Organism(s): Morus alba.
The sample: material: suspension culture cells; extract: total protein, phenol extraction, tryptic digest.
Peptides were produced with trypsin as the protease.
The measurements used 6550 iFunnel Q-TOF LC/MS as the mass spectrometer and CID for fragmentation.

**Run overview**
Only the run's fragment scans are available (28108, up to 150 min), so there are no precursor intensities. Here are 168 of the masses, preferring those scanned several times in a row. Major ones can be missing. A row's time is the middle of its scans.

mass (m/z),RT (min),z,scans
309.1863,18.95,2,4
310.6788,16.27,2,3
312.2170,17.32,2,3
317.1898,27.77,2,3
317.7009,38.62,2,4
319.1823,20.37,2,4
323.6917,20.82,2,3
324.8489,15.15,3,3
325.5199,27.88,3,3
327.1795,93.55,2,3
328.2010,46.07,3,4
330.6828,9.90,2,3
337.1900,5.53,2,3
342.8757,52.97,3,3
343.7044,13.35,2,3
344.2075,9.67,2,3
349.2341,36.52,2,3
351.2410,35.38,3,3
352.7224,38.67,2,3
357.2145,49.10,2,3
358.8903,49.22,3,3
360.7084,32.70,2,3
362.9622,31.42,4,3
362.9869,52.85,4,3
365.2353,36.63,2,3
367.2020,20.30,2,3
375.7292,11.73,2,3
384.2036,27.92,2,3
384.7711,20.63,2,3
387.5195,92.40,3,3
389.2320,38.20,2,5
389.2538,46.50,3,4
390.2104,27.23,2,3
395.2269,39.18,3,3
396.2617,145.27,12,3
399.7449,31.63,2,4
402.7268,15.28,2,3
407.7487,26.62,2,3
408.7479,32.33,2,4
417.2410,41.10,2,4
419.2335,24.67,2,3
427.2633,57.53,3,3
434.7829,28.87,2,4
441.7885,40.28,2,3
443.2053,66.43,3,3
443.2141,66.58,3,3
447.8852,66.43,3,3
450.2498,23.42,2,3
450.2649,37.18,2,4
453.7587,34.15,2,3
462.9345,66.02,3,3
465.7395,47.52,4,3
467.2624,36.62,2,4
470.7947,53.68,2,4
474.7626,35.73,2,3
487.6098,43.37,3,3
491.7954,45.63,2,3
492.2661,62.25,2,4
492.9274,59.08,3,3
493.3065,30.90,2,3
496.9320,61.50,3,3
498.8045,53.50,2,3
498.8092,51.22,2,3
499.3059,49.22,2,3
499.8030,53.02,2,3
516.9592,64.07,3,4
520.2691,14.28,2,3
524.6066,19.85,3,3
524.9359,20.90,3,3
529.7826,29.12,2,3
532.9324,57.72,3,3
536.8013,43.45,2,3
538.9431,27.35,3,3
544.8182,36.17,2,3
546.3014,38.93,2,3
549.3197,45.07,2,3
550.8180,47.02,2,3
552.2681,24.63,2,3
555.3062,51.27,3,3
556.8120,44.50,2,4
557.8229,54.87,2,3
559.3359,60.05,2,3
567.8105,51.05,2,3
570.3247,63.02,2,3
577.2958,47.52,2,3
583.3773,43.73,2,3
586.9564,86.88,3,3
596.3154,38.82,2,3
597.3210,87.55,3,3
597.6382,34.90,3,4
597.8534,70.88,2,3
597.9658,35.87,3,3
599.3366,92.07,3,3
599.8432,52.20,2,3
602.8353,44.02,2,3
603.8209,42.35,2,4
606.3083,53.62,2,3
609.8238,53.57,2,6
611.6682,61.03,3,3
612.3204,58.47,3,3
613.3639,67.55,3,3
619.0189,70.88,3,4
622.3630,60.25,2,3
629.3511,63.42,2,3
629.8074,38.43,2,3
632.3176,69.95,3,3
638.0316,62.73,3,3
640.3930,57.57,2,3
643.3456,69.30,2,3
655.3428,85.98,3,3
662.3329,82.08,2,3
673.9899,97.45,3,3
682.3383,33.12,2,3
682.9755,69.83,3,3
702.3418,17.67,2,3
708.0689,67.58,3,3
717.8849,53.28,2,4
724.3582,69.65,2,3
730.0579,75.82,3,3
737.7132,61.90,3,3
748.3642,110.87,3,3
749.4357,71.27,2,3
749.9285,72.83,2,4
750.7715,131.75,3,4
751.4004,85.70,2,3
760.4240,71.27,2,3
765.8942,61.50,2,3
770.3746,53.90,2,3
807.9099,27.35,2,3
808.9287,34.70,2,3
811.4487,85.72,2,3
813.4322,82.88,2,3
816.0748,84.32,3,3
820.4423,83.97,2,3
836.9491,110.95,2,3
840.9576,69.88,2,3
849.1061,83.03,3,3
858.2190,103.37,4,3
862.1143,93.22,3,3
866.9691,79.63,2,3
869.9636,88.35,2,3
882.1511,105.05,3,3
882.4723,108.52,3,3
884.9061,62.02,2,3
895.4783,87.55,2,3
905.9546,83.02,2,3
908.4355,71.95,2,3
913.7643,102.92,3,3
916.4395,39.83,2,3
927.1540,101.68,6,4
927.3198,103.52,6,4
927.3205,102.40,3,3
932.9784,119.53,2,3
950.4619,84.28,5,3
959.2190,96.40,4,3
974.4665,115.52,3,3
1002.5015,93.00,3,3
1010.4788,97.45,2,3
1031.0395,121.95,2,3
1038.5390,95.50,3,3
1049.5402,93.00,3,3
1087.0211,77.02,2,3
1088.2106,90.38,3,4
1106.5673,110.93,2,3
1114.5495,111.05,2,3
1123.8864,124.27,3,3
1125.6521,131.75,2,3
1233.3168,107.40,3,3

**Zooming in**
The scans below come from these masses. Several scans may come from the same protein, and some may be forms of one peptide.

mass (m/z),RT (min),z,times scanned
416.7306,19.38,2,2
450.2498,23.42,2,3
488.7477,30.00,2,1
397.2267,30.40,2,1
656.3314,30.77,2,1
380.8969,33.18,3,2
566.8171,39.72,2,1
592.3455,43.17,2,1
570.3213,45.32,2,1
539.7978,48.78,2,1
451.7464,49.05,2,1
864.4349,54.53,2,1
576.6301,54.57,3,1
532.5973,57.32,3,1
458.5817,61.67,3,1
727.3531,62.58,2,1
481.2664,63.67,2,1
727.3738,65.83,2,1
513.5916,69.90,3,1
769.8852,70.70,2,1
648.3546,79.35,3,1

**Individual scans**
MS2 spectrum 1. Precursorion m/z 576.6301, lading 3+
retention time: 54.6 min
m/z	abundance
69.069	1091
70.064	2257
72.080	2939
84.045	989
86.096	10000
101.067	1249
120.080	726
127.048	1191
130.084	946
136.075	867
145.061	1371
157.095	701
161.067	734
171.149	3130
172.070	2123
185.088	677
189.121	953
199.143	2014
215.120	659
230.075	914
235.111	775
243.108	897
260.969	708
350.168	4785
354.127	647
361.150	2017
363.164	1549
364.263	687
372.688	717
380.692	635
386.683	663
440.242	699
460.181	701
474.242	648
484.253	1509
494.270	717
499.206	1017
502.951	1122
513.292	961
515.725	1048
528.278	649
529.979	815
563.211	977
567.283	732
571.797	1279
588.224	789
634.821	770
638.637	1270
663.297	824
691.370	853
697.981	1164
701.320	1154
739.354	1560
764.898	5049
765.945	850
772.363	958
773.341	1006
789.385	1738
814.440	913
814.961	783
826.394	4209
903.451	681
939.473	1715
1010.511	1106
Interpreted peaks: 739.354 -> y6; 826.394 -> y7; 939.473 -> y8; 1010.511 -> y9; 172.070 -> b2; 243.108 -> b3; 789.385 -> b8; 130.084 -> y1-17; 460.181 -> b5-17; 701.320 -> b7-17; 772.363 -> b8-17; 363.164 -> internal-YAQ; 72.080 -> imm(V); 84.045 -> imm(Q-17); 86.096 -> imm(L/I); 136.075 -> imm(Y)
Ranked matches:
  GNAYAQIAISTNDVYK (prob. 90%)

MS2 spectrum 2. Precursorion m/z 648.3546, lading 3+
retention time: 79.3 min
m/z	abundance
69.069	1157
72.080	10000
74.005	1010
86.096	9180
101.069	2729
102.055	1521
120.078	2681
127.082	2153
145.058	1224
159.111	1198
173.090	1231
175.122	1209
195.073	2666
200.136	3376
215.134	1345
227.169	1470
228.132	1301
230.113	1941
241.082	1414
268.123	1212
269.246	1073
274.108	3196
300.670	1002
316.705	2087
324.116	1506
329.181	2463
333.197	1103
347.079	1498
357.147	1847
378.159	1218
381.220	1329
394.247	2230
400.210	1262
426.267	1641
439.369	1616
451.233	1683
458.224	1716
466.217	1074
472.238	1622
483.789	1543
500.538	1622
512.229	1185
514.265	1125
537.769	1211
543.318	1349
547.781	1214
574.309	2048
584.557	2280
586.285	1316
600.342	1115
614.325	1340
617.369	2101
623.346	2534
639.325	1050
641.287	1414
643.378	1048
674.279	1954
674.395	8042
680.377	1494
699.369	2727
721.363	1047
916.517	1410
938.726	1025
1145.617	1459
Interpreted peaks: 175.122 -> y1; 617.369 -> y5; 674.395 -> y6; 394.247 -> y7^2; 916.517 -> y8; 1145.617 -> y10; 274.108 -> b3; 472.238 -> b5; 586.285 -> b6; 699.369 -> b7; 543.318 -> y4-17; 600.342 -> y5-17; 329.181 -> y6-17^2; 458.224 -> internal-VTQE; 72.080 -> imm(V); 86.096 -> imm(L/I); 102.055 -> imm(E)
Ranked matches:
  SGEVVNLVTQELGGK[Carbamyl]ITR (prob. 90%)

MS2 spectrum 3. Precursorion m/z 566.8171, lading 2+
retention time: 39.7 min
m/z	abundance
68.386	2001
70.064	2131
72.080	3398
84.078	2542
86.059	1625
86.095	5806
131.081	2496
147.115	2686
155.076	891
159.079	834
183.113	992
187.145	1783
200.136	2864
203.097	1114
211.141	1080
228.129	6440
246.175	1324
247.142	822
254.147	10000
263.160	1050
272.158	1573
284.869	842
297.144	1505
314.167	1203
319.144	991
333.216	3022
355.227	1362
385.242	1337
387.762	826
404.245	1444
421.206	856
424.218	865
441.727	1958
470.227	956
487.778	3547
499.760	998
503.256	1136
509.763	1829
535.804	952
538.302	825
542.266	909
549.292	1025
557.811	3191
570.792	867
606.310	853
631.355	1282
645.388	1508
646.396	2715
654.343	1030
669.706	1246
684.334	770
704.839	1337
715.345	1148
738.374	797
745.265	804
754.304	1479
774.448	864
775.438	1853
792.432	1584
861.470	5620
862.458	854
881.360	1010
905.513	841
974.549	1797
Interpreted peaks: 147.115 -> y1; 333.216 -> y3; 404.245 -> y4; 645.388 -> y6; 774.448 -> y7; 861.470 -> y8; 974.549 -> y9; 487.778 -> y9^2; 538.302 -> y10^2; 159.079 -> b2; 272.158 -> b3; 254.147 -> b3-18; 470.227 -> b5-18; 131.081 -> a2; 557.811 -> precursor-18^2; 72.080 -> imm(V); 86.095 -> imm(L/I)
Ranked matches:
  GTLSEQLASVK (prob. 99%)

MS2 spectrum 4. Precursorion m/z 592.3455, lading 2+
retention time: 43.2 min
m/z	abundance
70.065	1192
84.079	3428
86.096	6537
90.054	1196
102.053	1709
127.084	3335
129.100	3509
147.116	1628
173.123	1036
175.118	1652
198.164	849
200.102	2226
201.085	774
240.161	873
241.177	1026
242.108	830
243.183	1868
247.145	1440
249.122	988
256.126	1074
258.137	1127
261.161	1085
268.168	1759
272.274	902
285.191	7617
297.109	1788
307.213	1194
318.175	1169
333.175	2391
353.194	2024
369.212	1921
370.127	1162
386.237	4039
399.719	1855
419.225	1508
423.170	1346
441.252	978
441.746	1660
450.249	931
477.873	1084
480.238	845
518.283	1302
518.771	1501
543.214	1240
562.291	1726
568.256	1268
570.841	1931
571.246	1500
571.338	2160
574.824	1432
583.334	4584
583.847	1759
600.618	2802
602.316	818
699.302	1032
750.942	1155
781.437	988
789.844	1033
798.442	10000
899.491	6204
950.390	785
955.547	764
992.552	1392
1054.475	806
Interpreted peaks: 175.118 -> y1; 602.316 -> y5; 798.442 -> y7; 899.491 -> y8; 450.249 -> y8^2; 285.191 -> b2; 386.237 -> b3; 369.212 -> b3-17; 583.334 -> precursor-18^2; 70.065 -> imm(P); 86.096 -> imm(L/I)
Ranked matches:
  LK[Carbamyl]TPVENALR (prob. 35%)
  other (prob. 65%)

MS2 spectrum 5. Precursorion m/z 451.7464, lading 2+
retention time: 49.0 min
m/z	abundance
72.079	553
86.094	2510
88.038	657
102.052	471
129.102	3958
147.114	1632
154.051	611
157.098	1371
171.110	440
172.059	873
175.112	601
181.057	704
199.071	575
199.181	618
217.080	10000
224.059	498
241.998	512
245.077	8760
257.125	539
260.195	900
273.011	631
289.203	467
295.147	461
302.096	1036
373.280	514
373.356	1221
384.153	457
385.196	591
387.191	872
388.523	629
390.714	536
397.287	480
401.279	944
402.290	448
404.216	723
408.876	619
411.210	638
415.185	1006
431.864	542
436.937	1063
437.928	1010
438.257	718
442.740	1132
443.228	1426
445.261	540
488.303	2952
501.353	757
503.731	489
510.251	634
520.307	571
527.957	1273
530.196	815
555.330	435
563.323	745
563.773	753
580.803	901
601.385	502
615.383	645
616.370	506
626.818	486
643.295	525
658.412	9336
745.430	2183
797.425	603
Interpreted peaks: 147.114 -> y1; 260.195 -> y2; 373.280 -> y3; 488.303 -> y4; 601.385 -> y5; 658.412 -> y6; 245.077 -> b2; 302.096 -> b3; 415.185 -> b4; 643.295 -> b6; 129.102 -> y1-18; 88.038 -> a1; 217.080 -> a2; 442.740 -> precursor-18^2; 443.228 -> precursor-17^2; 86.094 -> imm(L/I)
Ranked matches:
  DEGIDLLK (prob. 99%)

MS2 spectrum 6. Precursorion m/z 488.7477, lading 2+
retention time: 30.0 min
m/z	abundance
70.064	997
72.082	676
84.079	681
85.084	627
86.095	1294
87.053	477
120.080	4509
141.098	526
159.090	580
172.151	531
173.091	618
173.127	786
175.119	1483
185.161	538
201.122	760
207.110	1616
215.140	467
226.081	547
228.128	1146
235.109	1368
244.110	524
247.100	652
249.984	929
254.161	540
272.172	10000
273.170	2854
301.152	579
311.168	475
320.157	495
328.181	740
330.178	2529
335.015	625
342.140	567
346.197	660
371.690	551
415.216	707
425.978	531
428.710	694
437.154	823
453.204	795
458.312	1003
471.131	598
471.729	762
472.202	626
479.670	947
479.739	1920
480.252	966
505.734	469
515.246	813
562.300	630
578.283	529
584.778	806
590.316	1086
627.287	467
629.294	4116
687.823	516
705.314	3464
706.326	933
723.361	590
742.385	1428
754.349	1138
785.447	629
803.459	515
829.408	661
Interpreted peaks: 175.119 -> y1; 272.172 -> y2; 629.294 -> y5; 742.385 -> y6; 371.690 -> y6^2; 829.408 -> y7; 415.216 -> y7^2; 235.109 -> b2; 705.314 -> b6; 254.161 -> y2-18; 330.178 -> b3-18; 207.110 -> a2; 479.739 -> precursor-18^2; 173.127 -> internal-SL-28; 201.122 -> internal-SL; 70.064 -> imm(P); 86.095 -> imm(L/I); 120.080 -> imm(F)
Ranked matches:
  FSLNQDPR (prob. 95%)

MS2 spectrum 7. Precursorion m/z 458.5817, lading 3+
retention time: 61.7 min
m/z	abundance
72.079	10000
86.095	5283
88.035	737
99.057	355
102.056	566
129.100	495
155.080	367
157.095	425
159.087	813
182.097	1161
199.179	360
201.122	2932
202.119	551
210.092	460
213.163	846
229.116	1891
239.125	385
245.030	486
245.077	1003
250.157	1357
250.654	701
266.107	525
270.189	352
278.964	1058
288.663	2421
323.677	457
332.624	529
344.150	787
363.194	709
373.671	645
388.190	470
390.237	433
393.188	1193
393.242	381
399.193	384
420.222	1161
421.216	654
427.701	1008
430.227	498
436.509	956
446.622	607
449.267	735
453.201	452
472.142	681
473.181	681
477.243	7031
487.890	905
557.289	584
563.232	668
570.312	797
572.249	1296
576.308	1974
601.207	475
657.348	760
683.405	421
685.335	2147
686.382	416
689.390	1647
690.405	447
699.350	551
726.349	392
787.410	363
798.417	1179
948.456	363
Interpreted peaks: 363.194 -> y3; 420.222 -> y4; 477.243 -> y5; 239.125 -> y5^2; 576.308 -> y6; 288.663 -> y6^2; 689.390 -> y7; 229.116 -> b2; 344.150 -> b3; 473.181 -> b4; 572.249 -> b5; 685.335 -> b6; 798.417 -> b7; 201.122 -> a2; 129.100 -> internal-VG-28; 157.095 -> internal-VG; 245.077 -> internal-DE; 72.079 -> imm(V); 86.095 -> imm(L/I); 102.056 -> imm(E)
Ranked matches:
  DLDEVILVGGSTR (prob. 99%)

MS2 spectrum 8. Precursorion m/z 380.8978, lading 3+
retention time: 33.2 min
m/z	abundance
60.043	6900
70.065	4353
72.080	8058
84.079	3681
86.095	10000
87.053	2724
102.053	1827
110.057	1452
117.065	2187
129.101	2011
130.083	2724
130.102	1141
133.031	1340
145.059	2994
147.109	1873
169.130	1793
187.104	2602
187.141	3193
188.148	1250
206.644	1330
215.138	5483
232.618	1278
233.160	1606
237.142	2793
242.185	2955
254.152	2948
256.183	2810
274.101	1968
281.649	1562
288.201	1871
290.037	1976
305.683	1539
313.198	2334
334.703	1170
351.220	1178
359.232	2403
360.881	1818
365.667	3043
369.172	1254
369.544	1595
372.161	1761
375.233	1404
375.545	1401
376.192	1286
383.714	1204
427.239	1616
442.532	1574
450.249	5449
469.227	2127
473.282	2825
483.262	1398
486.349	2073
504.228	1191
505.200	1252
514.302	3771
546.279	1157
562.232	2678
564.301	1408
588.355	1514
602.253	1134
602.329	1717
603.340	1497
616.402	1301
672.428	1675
Interpreted peaks: 288.201 -> y2; 473.282 -> y4; 237.142 -> y4^2; 602.329 -> y5; 450.249 -> y8^2; 514.302 -> y9^2; 242.185 -> b2; 334.703 -> b6^2; 427.239 -> b8^2; 70.065 -> imm(P); 72.080 -> imm(V); 84.079 -> imm(K-17); 86.095 -> imm(L/I); 87.053 -> imm(N)
Ranked matches:
  LKTPVENALR (prob. 90%)

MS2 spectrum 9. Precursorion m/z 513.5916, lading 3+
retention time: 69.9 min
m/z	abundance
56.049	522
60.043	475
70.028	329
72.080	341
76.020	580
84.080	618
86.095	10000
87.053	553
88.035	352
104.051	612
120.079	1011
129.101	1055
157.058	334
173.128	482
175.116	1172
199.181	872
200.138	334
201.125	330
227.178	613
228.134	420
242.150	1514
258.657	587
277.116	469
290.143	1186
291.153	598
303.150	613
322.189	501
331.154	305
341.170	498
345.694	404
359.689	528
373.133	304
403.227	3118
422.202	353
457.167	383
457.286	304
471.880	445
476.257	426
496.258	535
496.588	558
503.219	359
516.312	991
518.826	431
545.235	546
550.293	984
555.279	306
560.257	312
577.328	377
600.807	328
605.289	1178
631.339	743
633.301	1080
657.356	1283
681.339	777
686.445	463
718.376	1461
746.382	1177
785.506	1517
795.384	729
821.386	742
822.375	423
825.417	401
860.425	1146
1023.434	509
Interpreted peaks: 175.116 -> y1; 290.143 -> y2; 403.227 -> y3; 516.312 -> y4; 258.657 -> y4^2; 631.339 -> y5; 200.138 -> b2; 476.257 -> b4; 605.289 -> b5; 303.150 -> b5^2; 718.376 -> b6; 359.689 -> b6^2; 821.386 -> b7; 1023.434 -> b9; 503.219 -> b9-18^2; 560.257 -> b10-17^2; 277.116 -> internal-FE; 60.043 -> imm(S); 84.080 -> imm(K-17); 86.095 -> imm(L/I); 120.079 -> imm(F)
Ranked matches:
  AKFEELCSDLLDR (prob. 99%)

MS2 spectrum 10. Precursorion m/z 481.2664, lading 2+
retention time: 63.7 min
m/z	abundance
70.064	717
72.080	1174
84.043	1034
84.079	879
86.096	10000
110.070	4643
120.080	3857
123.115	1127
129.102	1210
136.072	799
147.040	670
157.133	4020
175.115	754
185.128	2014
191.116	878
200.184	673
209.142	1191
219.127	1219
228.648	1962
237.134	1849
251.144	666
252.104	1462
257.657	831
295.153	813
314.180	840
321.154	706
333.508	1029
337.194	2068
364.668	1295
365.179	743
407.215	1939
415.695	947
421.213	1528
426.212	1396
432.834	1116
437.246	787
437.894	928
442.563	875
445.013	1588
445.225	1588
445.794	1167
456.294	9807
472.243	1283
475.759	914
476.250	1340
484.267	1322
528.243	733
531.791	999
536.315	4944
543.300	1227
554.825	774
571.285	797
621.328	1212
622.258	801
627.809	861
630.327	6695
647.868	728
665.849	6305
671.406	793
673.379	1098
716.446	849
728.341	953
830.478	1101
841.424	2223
Interpreted peaks: -
Ranked matches: unknown

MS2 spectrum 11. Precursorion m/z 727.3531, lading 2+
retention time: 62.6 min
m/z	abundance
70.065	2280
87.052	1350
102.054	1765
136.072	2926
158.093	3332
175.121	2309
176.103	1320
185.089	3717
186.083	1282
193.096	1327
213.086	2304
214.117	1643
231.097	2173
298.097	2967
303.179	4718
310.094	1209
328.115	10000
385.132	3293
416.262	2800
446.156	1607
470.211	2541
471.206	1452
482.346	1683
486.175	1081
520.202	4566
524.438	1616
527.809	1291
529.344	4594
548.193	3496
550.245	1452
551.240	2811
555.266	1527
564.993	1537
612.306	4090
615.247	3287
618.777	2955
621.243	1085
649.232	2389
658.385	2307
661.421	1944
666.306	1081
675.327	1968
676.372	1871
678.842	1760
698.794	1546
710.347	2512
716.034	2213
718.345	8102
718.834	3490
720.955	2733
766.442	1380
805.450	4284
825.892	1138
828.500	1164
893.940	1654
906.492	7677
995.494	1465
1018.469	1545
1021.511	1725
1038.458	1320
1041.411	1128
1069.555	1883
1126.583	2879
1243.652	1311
Interpreted peaks: 175.121 -> y1; 303.179 -> y2; 416.262 -> y3; 529.344 -> y4; 658.385 -> y5; 805.450 -> y6; 906.492 -> y7; 1069.555 -> y8; 1126.583 -> y9; 213.086 -> b2; 328.115 -> b3; 385.132 -> b4; 548.193 -> b5; 649.232 -> b6; 1038.458 -> b9; 158.093 -> y1-17; 612.306 -> y10-18^2; 185.089 -> a2; 520.202 -> a5; 718.345 -> precursor-18^2; 718.834 -> precursor-17^2; 70.065 -> imm(P); 102.054 -> imm(E); 136.072 -> imm(Y)
Ranked matches:
  DPDGYTFELIQR (prob. 99%)

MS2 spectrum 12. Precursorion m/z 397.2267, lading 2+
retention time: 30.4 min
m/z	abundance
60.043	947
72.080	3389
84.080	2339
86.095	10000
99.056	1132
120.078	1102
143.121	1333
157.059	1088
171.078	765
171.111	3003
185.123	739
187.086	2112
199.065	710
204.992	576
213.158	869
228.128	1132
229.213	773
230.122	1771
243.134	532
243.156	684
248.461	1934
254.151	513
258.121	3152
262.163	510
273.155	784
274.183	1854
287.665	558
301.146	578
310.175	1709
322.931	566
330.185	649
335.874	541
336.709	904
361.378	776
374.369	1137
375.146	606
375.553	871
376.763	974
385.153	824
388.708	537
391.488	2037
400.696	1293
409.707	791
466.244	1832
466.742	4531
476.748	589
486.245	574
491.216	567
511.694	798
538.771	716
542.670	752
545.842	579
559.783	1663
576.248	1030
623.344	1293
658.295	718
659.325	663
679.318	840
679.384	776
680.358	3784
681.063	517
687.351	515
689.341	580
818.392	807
Interpreted peaks: 310.175 -> y2; 623.344 -> y5; 680.358 -> y6; 171.111 -> b2; 388.708 -> precursor-17^2; 84.080 -> imm(K-17); 86.095 -> imm(L/I)
Ranked matches:
  LGALEYK (prob. 80%)
  other (prob. 20%)

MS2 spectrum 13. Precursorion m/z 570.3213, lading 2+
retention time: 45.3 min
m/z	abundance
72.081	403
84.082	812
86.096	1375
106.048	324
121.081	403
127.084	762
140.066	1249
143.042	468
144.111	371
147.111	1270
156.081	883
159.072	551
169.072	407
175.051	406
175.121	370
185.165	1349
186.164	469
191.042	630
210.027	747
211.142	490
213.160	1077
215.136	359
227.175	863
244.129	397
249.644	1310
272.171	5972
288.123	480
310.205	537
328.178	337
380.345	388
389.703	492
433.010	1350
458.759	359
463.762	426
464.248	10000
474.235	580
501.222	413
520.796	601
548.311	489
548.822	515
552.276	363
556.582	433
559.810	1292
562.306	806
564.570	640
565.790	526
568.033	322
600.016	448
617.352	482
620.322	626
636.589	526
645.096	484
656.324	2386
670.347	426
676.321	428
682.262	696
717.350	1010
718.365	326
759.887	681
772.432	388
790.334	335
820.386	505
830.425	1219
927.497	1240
Interpreted peaks: 175.121 -> y1; 272.171 -> y2; 474.235 -> y4; 717.350 -> y7; 830.425 -> y8; 927.497 -> y9; 464.248 -> y9^2; 520.796 -> y10^2; 213.160 -> b2; 185.165 -> a2; 244.129 -> internal-GSV; 72.081 -> imm(V); 86.096 -> imm(L/I)
Ranked matches:
  VLPLGSVSDPR (prob. 85%)
  other (prob. 15%)

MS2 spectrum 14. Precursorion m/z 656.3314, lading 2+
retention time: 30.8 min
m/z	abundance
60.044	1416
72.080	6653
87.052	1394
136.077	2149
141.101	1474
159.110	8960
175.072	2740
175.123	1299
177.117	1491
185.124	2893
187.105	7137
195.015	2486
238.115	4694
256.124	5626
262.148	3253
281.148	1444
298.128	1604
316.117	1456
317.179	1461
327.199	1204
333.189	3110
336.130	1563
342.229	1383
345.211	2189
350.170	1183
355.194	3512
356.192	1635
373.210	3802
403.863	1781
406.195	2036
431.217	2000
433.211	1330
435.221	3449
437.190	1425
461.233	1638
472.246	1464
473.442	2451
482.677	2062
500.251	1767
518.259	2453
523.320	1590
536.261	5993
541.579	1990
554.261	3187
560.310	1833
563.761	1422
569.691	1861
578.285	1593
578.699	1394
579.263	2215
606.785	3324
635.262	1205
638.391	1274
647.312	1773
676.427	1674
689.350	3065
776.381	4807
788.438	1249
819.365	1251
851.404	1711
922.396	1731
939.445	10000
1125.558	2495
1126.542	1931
Interpreted peaks: 262.148 -> y2; 333.189 -> y3; 461.233 -> y4; 560.310 -> y5; 689.350 -> y6; 776.381 -> y7; 939.445 -> y8; 1125.558 -> y10; 606.785 -> y11^2; 187.105 -> b2; 373.210 -> b4; 536.261 -> b5; 851.404 -> b8; 554.261 -> y10-18^2; 256.124 -> b3-18; 355.194 -> b4-18; 518.259 -> b5-18; 159.110 -> a2; 345.211 -> a4; 647.312 -> precursor-18^2; 350.170 -> internal-SVY; 60.044 -> imm(S); 72.080 -> imm(V); 136.077 -> imm(Y)
Ranked matches:
  VSSVYSEVQASR (prob. 99%)

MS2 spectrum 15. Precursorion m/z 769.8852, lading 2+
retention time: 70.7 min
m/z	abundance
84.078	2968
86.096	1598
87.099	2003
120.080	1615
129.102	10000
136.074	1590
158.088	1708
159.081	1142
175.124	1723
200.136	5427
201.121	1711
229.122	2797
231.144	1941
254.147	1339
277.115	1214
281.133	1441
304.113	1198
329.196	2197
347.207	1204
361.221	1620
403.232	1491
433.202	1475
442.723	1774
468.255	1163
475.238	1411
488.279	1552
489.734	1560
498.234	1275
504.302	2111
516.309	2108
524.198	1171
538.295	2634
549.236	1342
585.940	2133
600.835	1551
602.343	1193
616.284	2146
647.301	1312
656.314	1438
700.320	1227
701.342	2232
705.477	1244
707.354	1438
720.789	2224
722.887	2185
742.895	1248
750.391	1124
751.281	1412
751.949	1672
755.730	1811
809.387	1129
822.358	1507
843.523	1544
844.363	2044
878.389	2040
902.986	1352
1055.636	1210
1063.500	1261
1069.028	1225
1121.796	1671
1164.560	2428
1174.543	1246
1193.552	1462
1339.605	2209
Same neutral mass as scan 9, at another charge. The peaks in common include scan 9's b2, y3 and y4.
Interpreted peaks: 403.232 -> y3; 516.309 -> y4; 1063.500 -> y9; 1339.605 -> y11; 200.136 -> b2; 347.207 -> b3; 158.088 -> y1-17; 1174.543 -> y10-18; 329.196 -> b3-18; 701.342 -> b6-17; 86.096 -> imm(L/I); 120.080 -> imm(F)
Ranked matches:
  AKFEELCSDLLDR (prob. 55%)
  other (prob. 45%)

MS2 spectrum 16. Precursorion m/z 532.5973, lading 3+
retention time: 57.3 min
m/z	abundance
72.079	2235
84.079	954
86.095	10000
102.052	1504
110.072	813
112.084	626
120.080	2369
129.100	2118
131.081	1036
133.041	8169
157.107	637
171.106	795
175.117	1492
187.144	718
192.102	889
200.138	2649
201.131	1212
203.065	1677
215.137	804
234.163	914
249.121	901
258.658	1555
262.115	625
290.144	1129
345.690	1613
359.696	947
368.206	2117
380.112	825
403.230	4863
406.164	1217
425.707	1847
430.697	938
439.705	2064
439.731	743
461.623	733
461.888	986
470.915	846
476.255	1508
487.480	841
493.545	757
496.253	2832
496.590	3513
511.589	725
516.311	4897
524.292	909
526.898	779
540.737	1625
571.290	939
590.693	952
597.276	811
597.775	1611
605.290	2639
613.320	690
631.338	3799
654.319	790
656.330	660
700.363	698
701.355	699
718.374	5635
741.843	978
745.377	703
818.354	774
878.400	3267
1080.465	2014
Relative to scan 9, the neutral mass is about 57.02 Da heavier. Recurring here: that scan's b6, b6^2, y1, y2, y3, y4, y4^2 and y5. Shifted by that mass: that scan's b7 to 878.400, b9 to 1080.465.
Interpreted peaks: 175.117 -> y1; 290.144 -> y2; 403.230 -> y3; 516.311 -> y4; 258.658 -> y4^2; 631.338 -> y5; 496.253 -> y8^2; 200.138 -> b2; 476.255 -> b4; 605.290 -> b5; 718.374 -> b6; 359.696 -> b6^2; 878.400 -> b7; 439.705 -> b7^2; 1080.465 -> b9; 540.737 -> b9^2; 597.276 -> b10^2; 157.107 -> y1-18; 613.320 -> y5-18; 700.363 -> b6-18; 701.355 -> b6-17; 430.697 -> b7-18^2; 203.065 -> internal-SD; 84.079 -> imm(K-17); 86.095 -> imm(L/I); 120.080 -> imm(F); 133.041 -> imm(C(cam))
Ranked matches:
  AKFEELC[Carbamidomethyl]SDLLDR (prob. 99%)

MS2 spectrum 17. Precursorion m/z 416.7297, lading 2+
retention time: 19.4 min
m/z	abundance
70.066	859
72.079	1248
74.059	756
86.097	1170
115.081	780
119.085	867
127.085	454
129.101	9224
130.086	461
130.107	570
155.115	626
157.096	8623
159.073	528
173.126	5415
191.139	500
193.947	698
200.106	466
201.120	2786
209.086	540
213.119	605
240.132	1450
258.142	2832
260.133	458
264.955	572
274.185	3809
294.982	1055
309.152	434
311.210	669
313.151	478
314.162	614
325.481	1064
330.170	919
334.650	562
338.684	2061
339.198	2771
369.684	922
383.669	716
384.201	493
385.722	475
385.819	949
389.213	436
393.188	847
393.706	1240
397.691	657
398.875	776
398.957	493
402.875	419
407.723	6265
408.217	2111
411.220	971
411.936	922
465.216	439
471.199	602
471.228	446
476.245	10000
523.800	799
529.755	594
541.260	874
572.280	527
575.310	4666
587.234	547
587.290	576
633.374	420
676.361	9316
Interpreted peaks: 274.185 -> y2; 389.213 -> y3; 476.245 -> y4; 575.310 -> y5; 676.361 -> y6; 338.684 -> y6^2; 157.096 -> b2; 258.142 -> b3; 330.170 -> y6-17^2; 240.132 -> b3-18; 339.198 -> b4-18; 541.260 -> b6-18; 129.101 -> a2; 407.723 -> precursor-18^2; 408.217 -> precursor-17^2; 173.126 -> internal-VT-28; 201.120 -> internal-VT; 72.079 -> imm(V); 74.059 -> imm(T); 130.107 -> a2+i
Ranked matches:
  GVTVSDVR (prob. 99%)

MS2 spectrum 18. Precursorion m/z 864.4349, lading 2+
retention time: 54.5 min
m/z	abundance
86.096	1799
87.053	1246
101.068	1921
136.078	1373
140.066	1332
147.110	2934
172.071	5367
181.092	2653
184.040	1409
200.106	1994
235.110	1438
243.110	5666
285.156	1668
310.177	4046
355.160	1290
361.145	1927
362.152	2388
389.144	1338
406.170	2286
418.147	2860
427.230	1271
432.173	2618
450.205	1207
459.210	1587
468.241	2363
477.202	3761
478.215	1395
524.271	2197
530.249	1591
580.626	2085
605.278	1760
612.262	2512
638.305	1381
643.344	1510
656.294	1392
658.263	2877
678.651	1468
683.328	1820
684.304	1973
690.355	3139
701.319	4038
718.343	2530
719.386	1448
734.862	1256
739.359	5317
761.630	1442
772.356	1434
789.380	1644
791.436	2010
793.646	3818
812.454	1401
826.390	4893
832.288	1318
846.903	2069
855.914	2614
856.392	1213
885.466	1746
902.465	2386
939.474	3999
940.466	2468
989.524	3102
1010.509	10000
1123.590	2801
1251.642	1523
Same neutral mass as scan 1, in a different charge state and at about the same time. Recurring here: that scan's b2, b3, b8, y6, y7, y8 and y9.
Interpreted peaks: 147.110 -> y1; 310.177 -> y2; 524.271 -> y4; 638.305 -> y5; 739.359 -> y6; 826.390 -> y7; 939.474 -> y8; 1010.509 -> y9; 1123.590 -> y10; 1251.642 -> y11; 172.071 -> b2; 243.110 -> b3; 406.170 -> b4; 477.202 -> b5; 605.278 -> b6; 718.343 -> b7; 789.380 -> b8; 902.465 -> b9; 989.524 -> b10; 734.862 -> y13-17^2; 389.144 -> b4-17; 701.319 -> b7-17; 772.356 -> b8-17; 690.355 -> a7; 855.914 -> precursor-17^2; 86.096 -> imm(L/I); 136.078 -> imm(Y)
Ranked matches:
  GNAYAQIAISTNDVYK (prob. 99%)

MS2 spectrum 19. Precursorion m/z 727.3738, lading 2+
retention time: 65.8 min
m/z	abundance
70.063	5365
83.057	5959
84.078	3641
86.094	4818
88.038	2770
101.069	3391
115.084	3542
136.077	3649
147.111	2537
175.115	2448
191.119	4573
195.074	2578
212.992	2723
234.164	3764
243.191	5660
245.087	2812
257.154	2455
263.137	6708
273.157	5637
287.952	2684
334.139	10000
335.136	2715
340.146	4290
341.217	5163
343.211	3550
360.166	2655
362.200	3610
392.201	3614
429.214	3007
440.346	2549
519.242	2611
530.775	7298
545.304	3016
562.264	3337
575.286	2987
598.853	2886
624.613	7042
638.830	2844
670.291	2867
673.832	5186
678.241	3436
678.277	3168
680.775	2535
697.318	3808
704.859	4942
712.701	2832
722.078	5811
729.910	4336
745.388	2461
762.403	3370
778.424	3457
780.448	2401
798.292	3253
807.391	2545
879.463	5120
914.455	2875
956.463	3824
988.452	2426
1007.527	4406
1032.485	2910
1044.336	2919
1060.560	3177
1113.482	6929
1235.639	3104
Interpreted peaks: 147.111 -> y1; 778.424 -> y7; 879.463 -> y8; 1007.527 -> y9; 1235.639 -> y11; 334.139 -> b3; 575.286 -> b5; 429.214 -> b4-18; 191.119 -> a2; 86.094 -> imm(L/I)
Ranked matches:
  AFDLQTSSWSALK (prob. 99%)

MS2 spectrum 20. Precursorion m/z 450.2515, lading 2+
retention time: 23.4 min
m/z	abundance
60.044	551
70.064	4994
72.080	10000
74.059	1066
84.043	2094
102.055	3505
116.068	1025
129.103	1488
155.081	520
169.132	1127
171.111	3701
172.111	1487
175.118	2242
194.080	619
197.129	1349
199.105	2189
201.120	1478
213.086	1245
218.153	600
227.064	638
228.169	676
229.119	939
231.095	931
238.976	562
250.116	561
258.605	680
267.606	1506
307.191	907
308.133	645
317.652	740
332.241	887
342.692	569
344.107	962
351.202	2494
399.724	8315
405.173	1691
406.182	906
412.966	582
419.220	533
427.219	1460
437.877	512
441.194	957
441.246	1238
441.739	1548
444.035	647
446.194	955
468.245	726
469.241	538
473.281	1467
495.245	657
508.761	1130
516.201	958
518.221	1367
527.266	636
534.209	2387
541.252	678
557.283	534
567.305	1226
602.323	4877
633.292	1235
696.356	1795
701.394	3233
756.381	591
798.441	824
Interpreted peaks: 175.118 -> y1; 473.281 -> y4; 602.323 -> y5; 701.394 -> y6; 351.202 -> y6^2; 798.441 -> y7; 399.724 -> y7^2; 199.105 -> b2; 427.219 -> b4; 541.252 -> b5; 342.692 -> y6-17^2; 74.059 -> a1; 171.111 -> a2; 441.246 -> precursor-18^2; 441.739 -> precursor-17^2; 169.132 -> internal-PV-28; 197.129 -> internal-PV; 229.119 -> internal-VE; 70.064 -> imm(P); 72.080 -> imm(V); 84.043 -> imm(E-18); 102.055 -> imm(E)
Ranked matches:
  TPVENALR (prob. 99%)

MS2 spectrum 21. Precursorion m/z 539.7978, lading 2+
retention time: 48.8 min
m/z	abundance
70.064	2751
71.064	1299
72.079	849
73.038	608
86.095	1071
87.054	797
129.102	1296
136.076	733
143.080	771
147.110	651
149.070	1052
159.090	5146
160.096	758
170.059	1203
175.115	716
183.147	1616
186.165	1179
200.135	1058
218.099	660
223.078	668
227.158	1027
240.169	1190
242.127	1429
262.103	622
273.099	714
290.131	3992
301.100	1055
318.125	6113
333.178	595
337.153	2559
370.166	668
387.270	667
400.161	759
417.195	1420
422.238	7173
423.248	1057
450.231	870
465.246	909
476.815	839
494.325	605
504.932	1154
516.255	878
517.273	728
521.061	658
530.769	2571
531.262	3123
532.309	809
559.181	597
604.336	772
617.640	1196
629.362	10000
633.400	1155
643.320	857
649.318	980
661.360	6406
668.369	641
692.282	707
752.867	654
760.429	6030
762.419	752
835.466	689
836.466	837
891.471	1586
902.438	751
Interpreted peaks: 147.110 -> y1; 532.309 -> y5; 629.362 -> y6; 337.153 -> b4; 450.231 -> b5; 129.102 -> y1-18; 422.238 -> a5; 70.064 -> imm(P); 86.095 -> imm(L/I)
Ranked matches:
  [Gln->pyro-Glu]-QAGPIPGINTK (prob. 90%)

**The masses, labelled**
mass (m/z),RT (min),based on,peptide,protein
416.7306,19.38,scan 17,GVTVSDVR,Nitrogen regulatory protein P-II-like protein (W9R4B9)
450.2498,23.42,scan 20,TPVENALR,Stromal 70 kDa heat shock-related protein (W9R0D5)
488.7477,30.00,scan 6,FSLNQDPR,DNA-directed RNA polymerases I and III subunit RPAC2 (W9QP58)
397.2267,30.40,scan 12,LGALEYK (uncertain),"Flowering time control protein FCA (W9SGD0), if the peptide is right"
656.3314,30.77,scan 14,VSSVYSEVQASR,PFP-BETA
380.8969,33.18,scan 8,LKTPVENALR,Stromal 70 kDa heat shock-related protein (W9R0D5)
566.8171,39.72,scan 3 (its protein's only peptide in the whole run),GTLSEQLASVK,Uncharacterized protein (W9QJW0) (rests on one peptide)
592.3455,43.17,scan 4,LK[Carbamyl]TPVENALR (only a guess),"Stromal 70 kDa heat shock-related protein (W9R0D5), if the peptide is right"
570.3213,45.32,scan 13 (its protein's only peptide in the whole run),VLPLGSVSDPR,EF-hand domain-containing protein (W9QVC9) (rests on one peptide)
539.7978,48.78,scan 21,[Gln->pyro-Glu]-QAGPIPGINTK,Lactoylglutathione lyase (W9R364)
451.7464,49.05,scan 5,DEGIDLLK,Stromal 70 kDa heat shock-related protein (W9R0D5)
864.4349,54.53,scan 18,GNAYAQIAISTNDVYK,Lactoylglutathione lyase (W9R364)
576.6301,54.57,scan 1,GNAYAQIAISTNDVYK,Lactoylglutathione lyase (W9R364)
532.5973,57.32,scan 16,AKFEELC[Carbamidomethyl]SDLLDR,Stromal 70 kDa heat shock-related protein (W9R0D5)
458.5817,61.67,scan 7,DLDEVILVGGSTR,Stromal 70 kDa heat shock-related protein (W9R0D5)
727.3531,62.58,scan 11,DPDGYTFELIQR,Lactoylglutathione lyase (W9R364)
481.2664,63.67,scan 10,no label,-
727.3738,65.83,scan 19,AFDLQTSSWSALK,Acyl-CoA-binding domain-containing protein 4 (W9QRU3)
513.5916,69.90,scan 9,AKFEELCSDLLDR,Stromal 70 kDa heat shock-related protein (W9R0D5)
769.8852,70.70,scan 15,AKFEELCSDLLDR (uncertain),"Stromal 70 kDa heat shock-related protein (W9R0D5), if the peptide is right"
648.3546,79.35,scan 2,SGEVVNLVTQELGGK[Carbamyl]ITR,Lactoylglutathione lyase (W9R364)

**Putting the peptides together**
- Scans 1, 2, 11, 18 and 21: 4 peptides of Lactoylglutathione lyase (L484_018049, W9R364, Morus notabilis). These scans cover residues 139-150 and 223-267 of its 295 residues.
- Scans 5, 7, 8, 9, 16 and 20: 5 peptides of Stromal 70 kDa heat shock-related protein (L484_002330, W9R0D5, Morus notabilis). These scans cover residues 307-314, 363-385 and 393-405 of its 707 residues. Scans 4 and 15 may belong here too.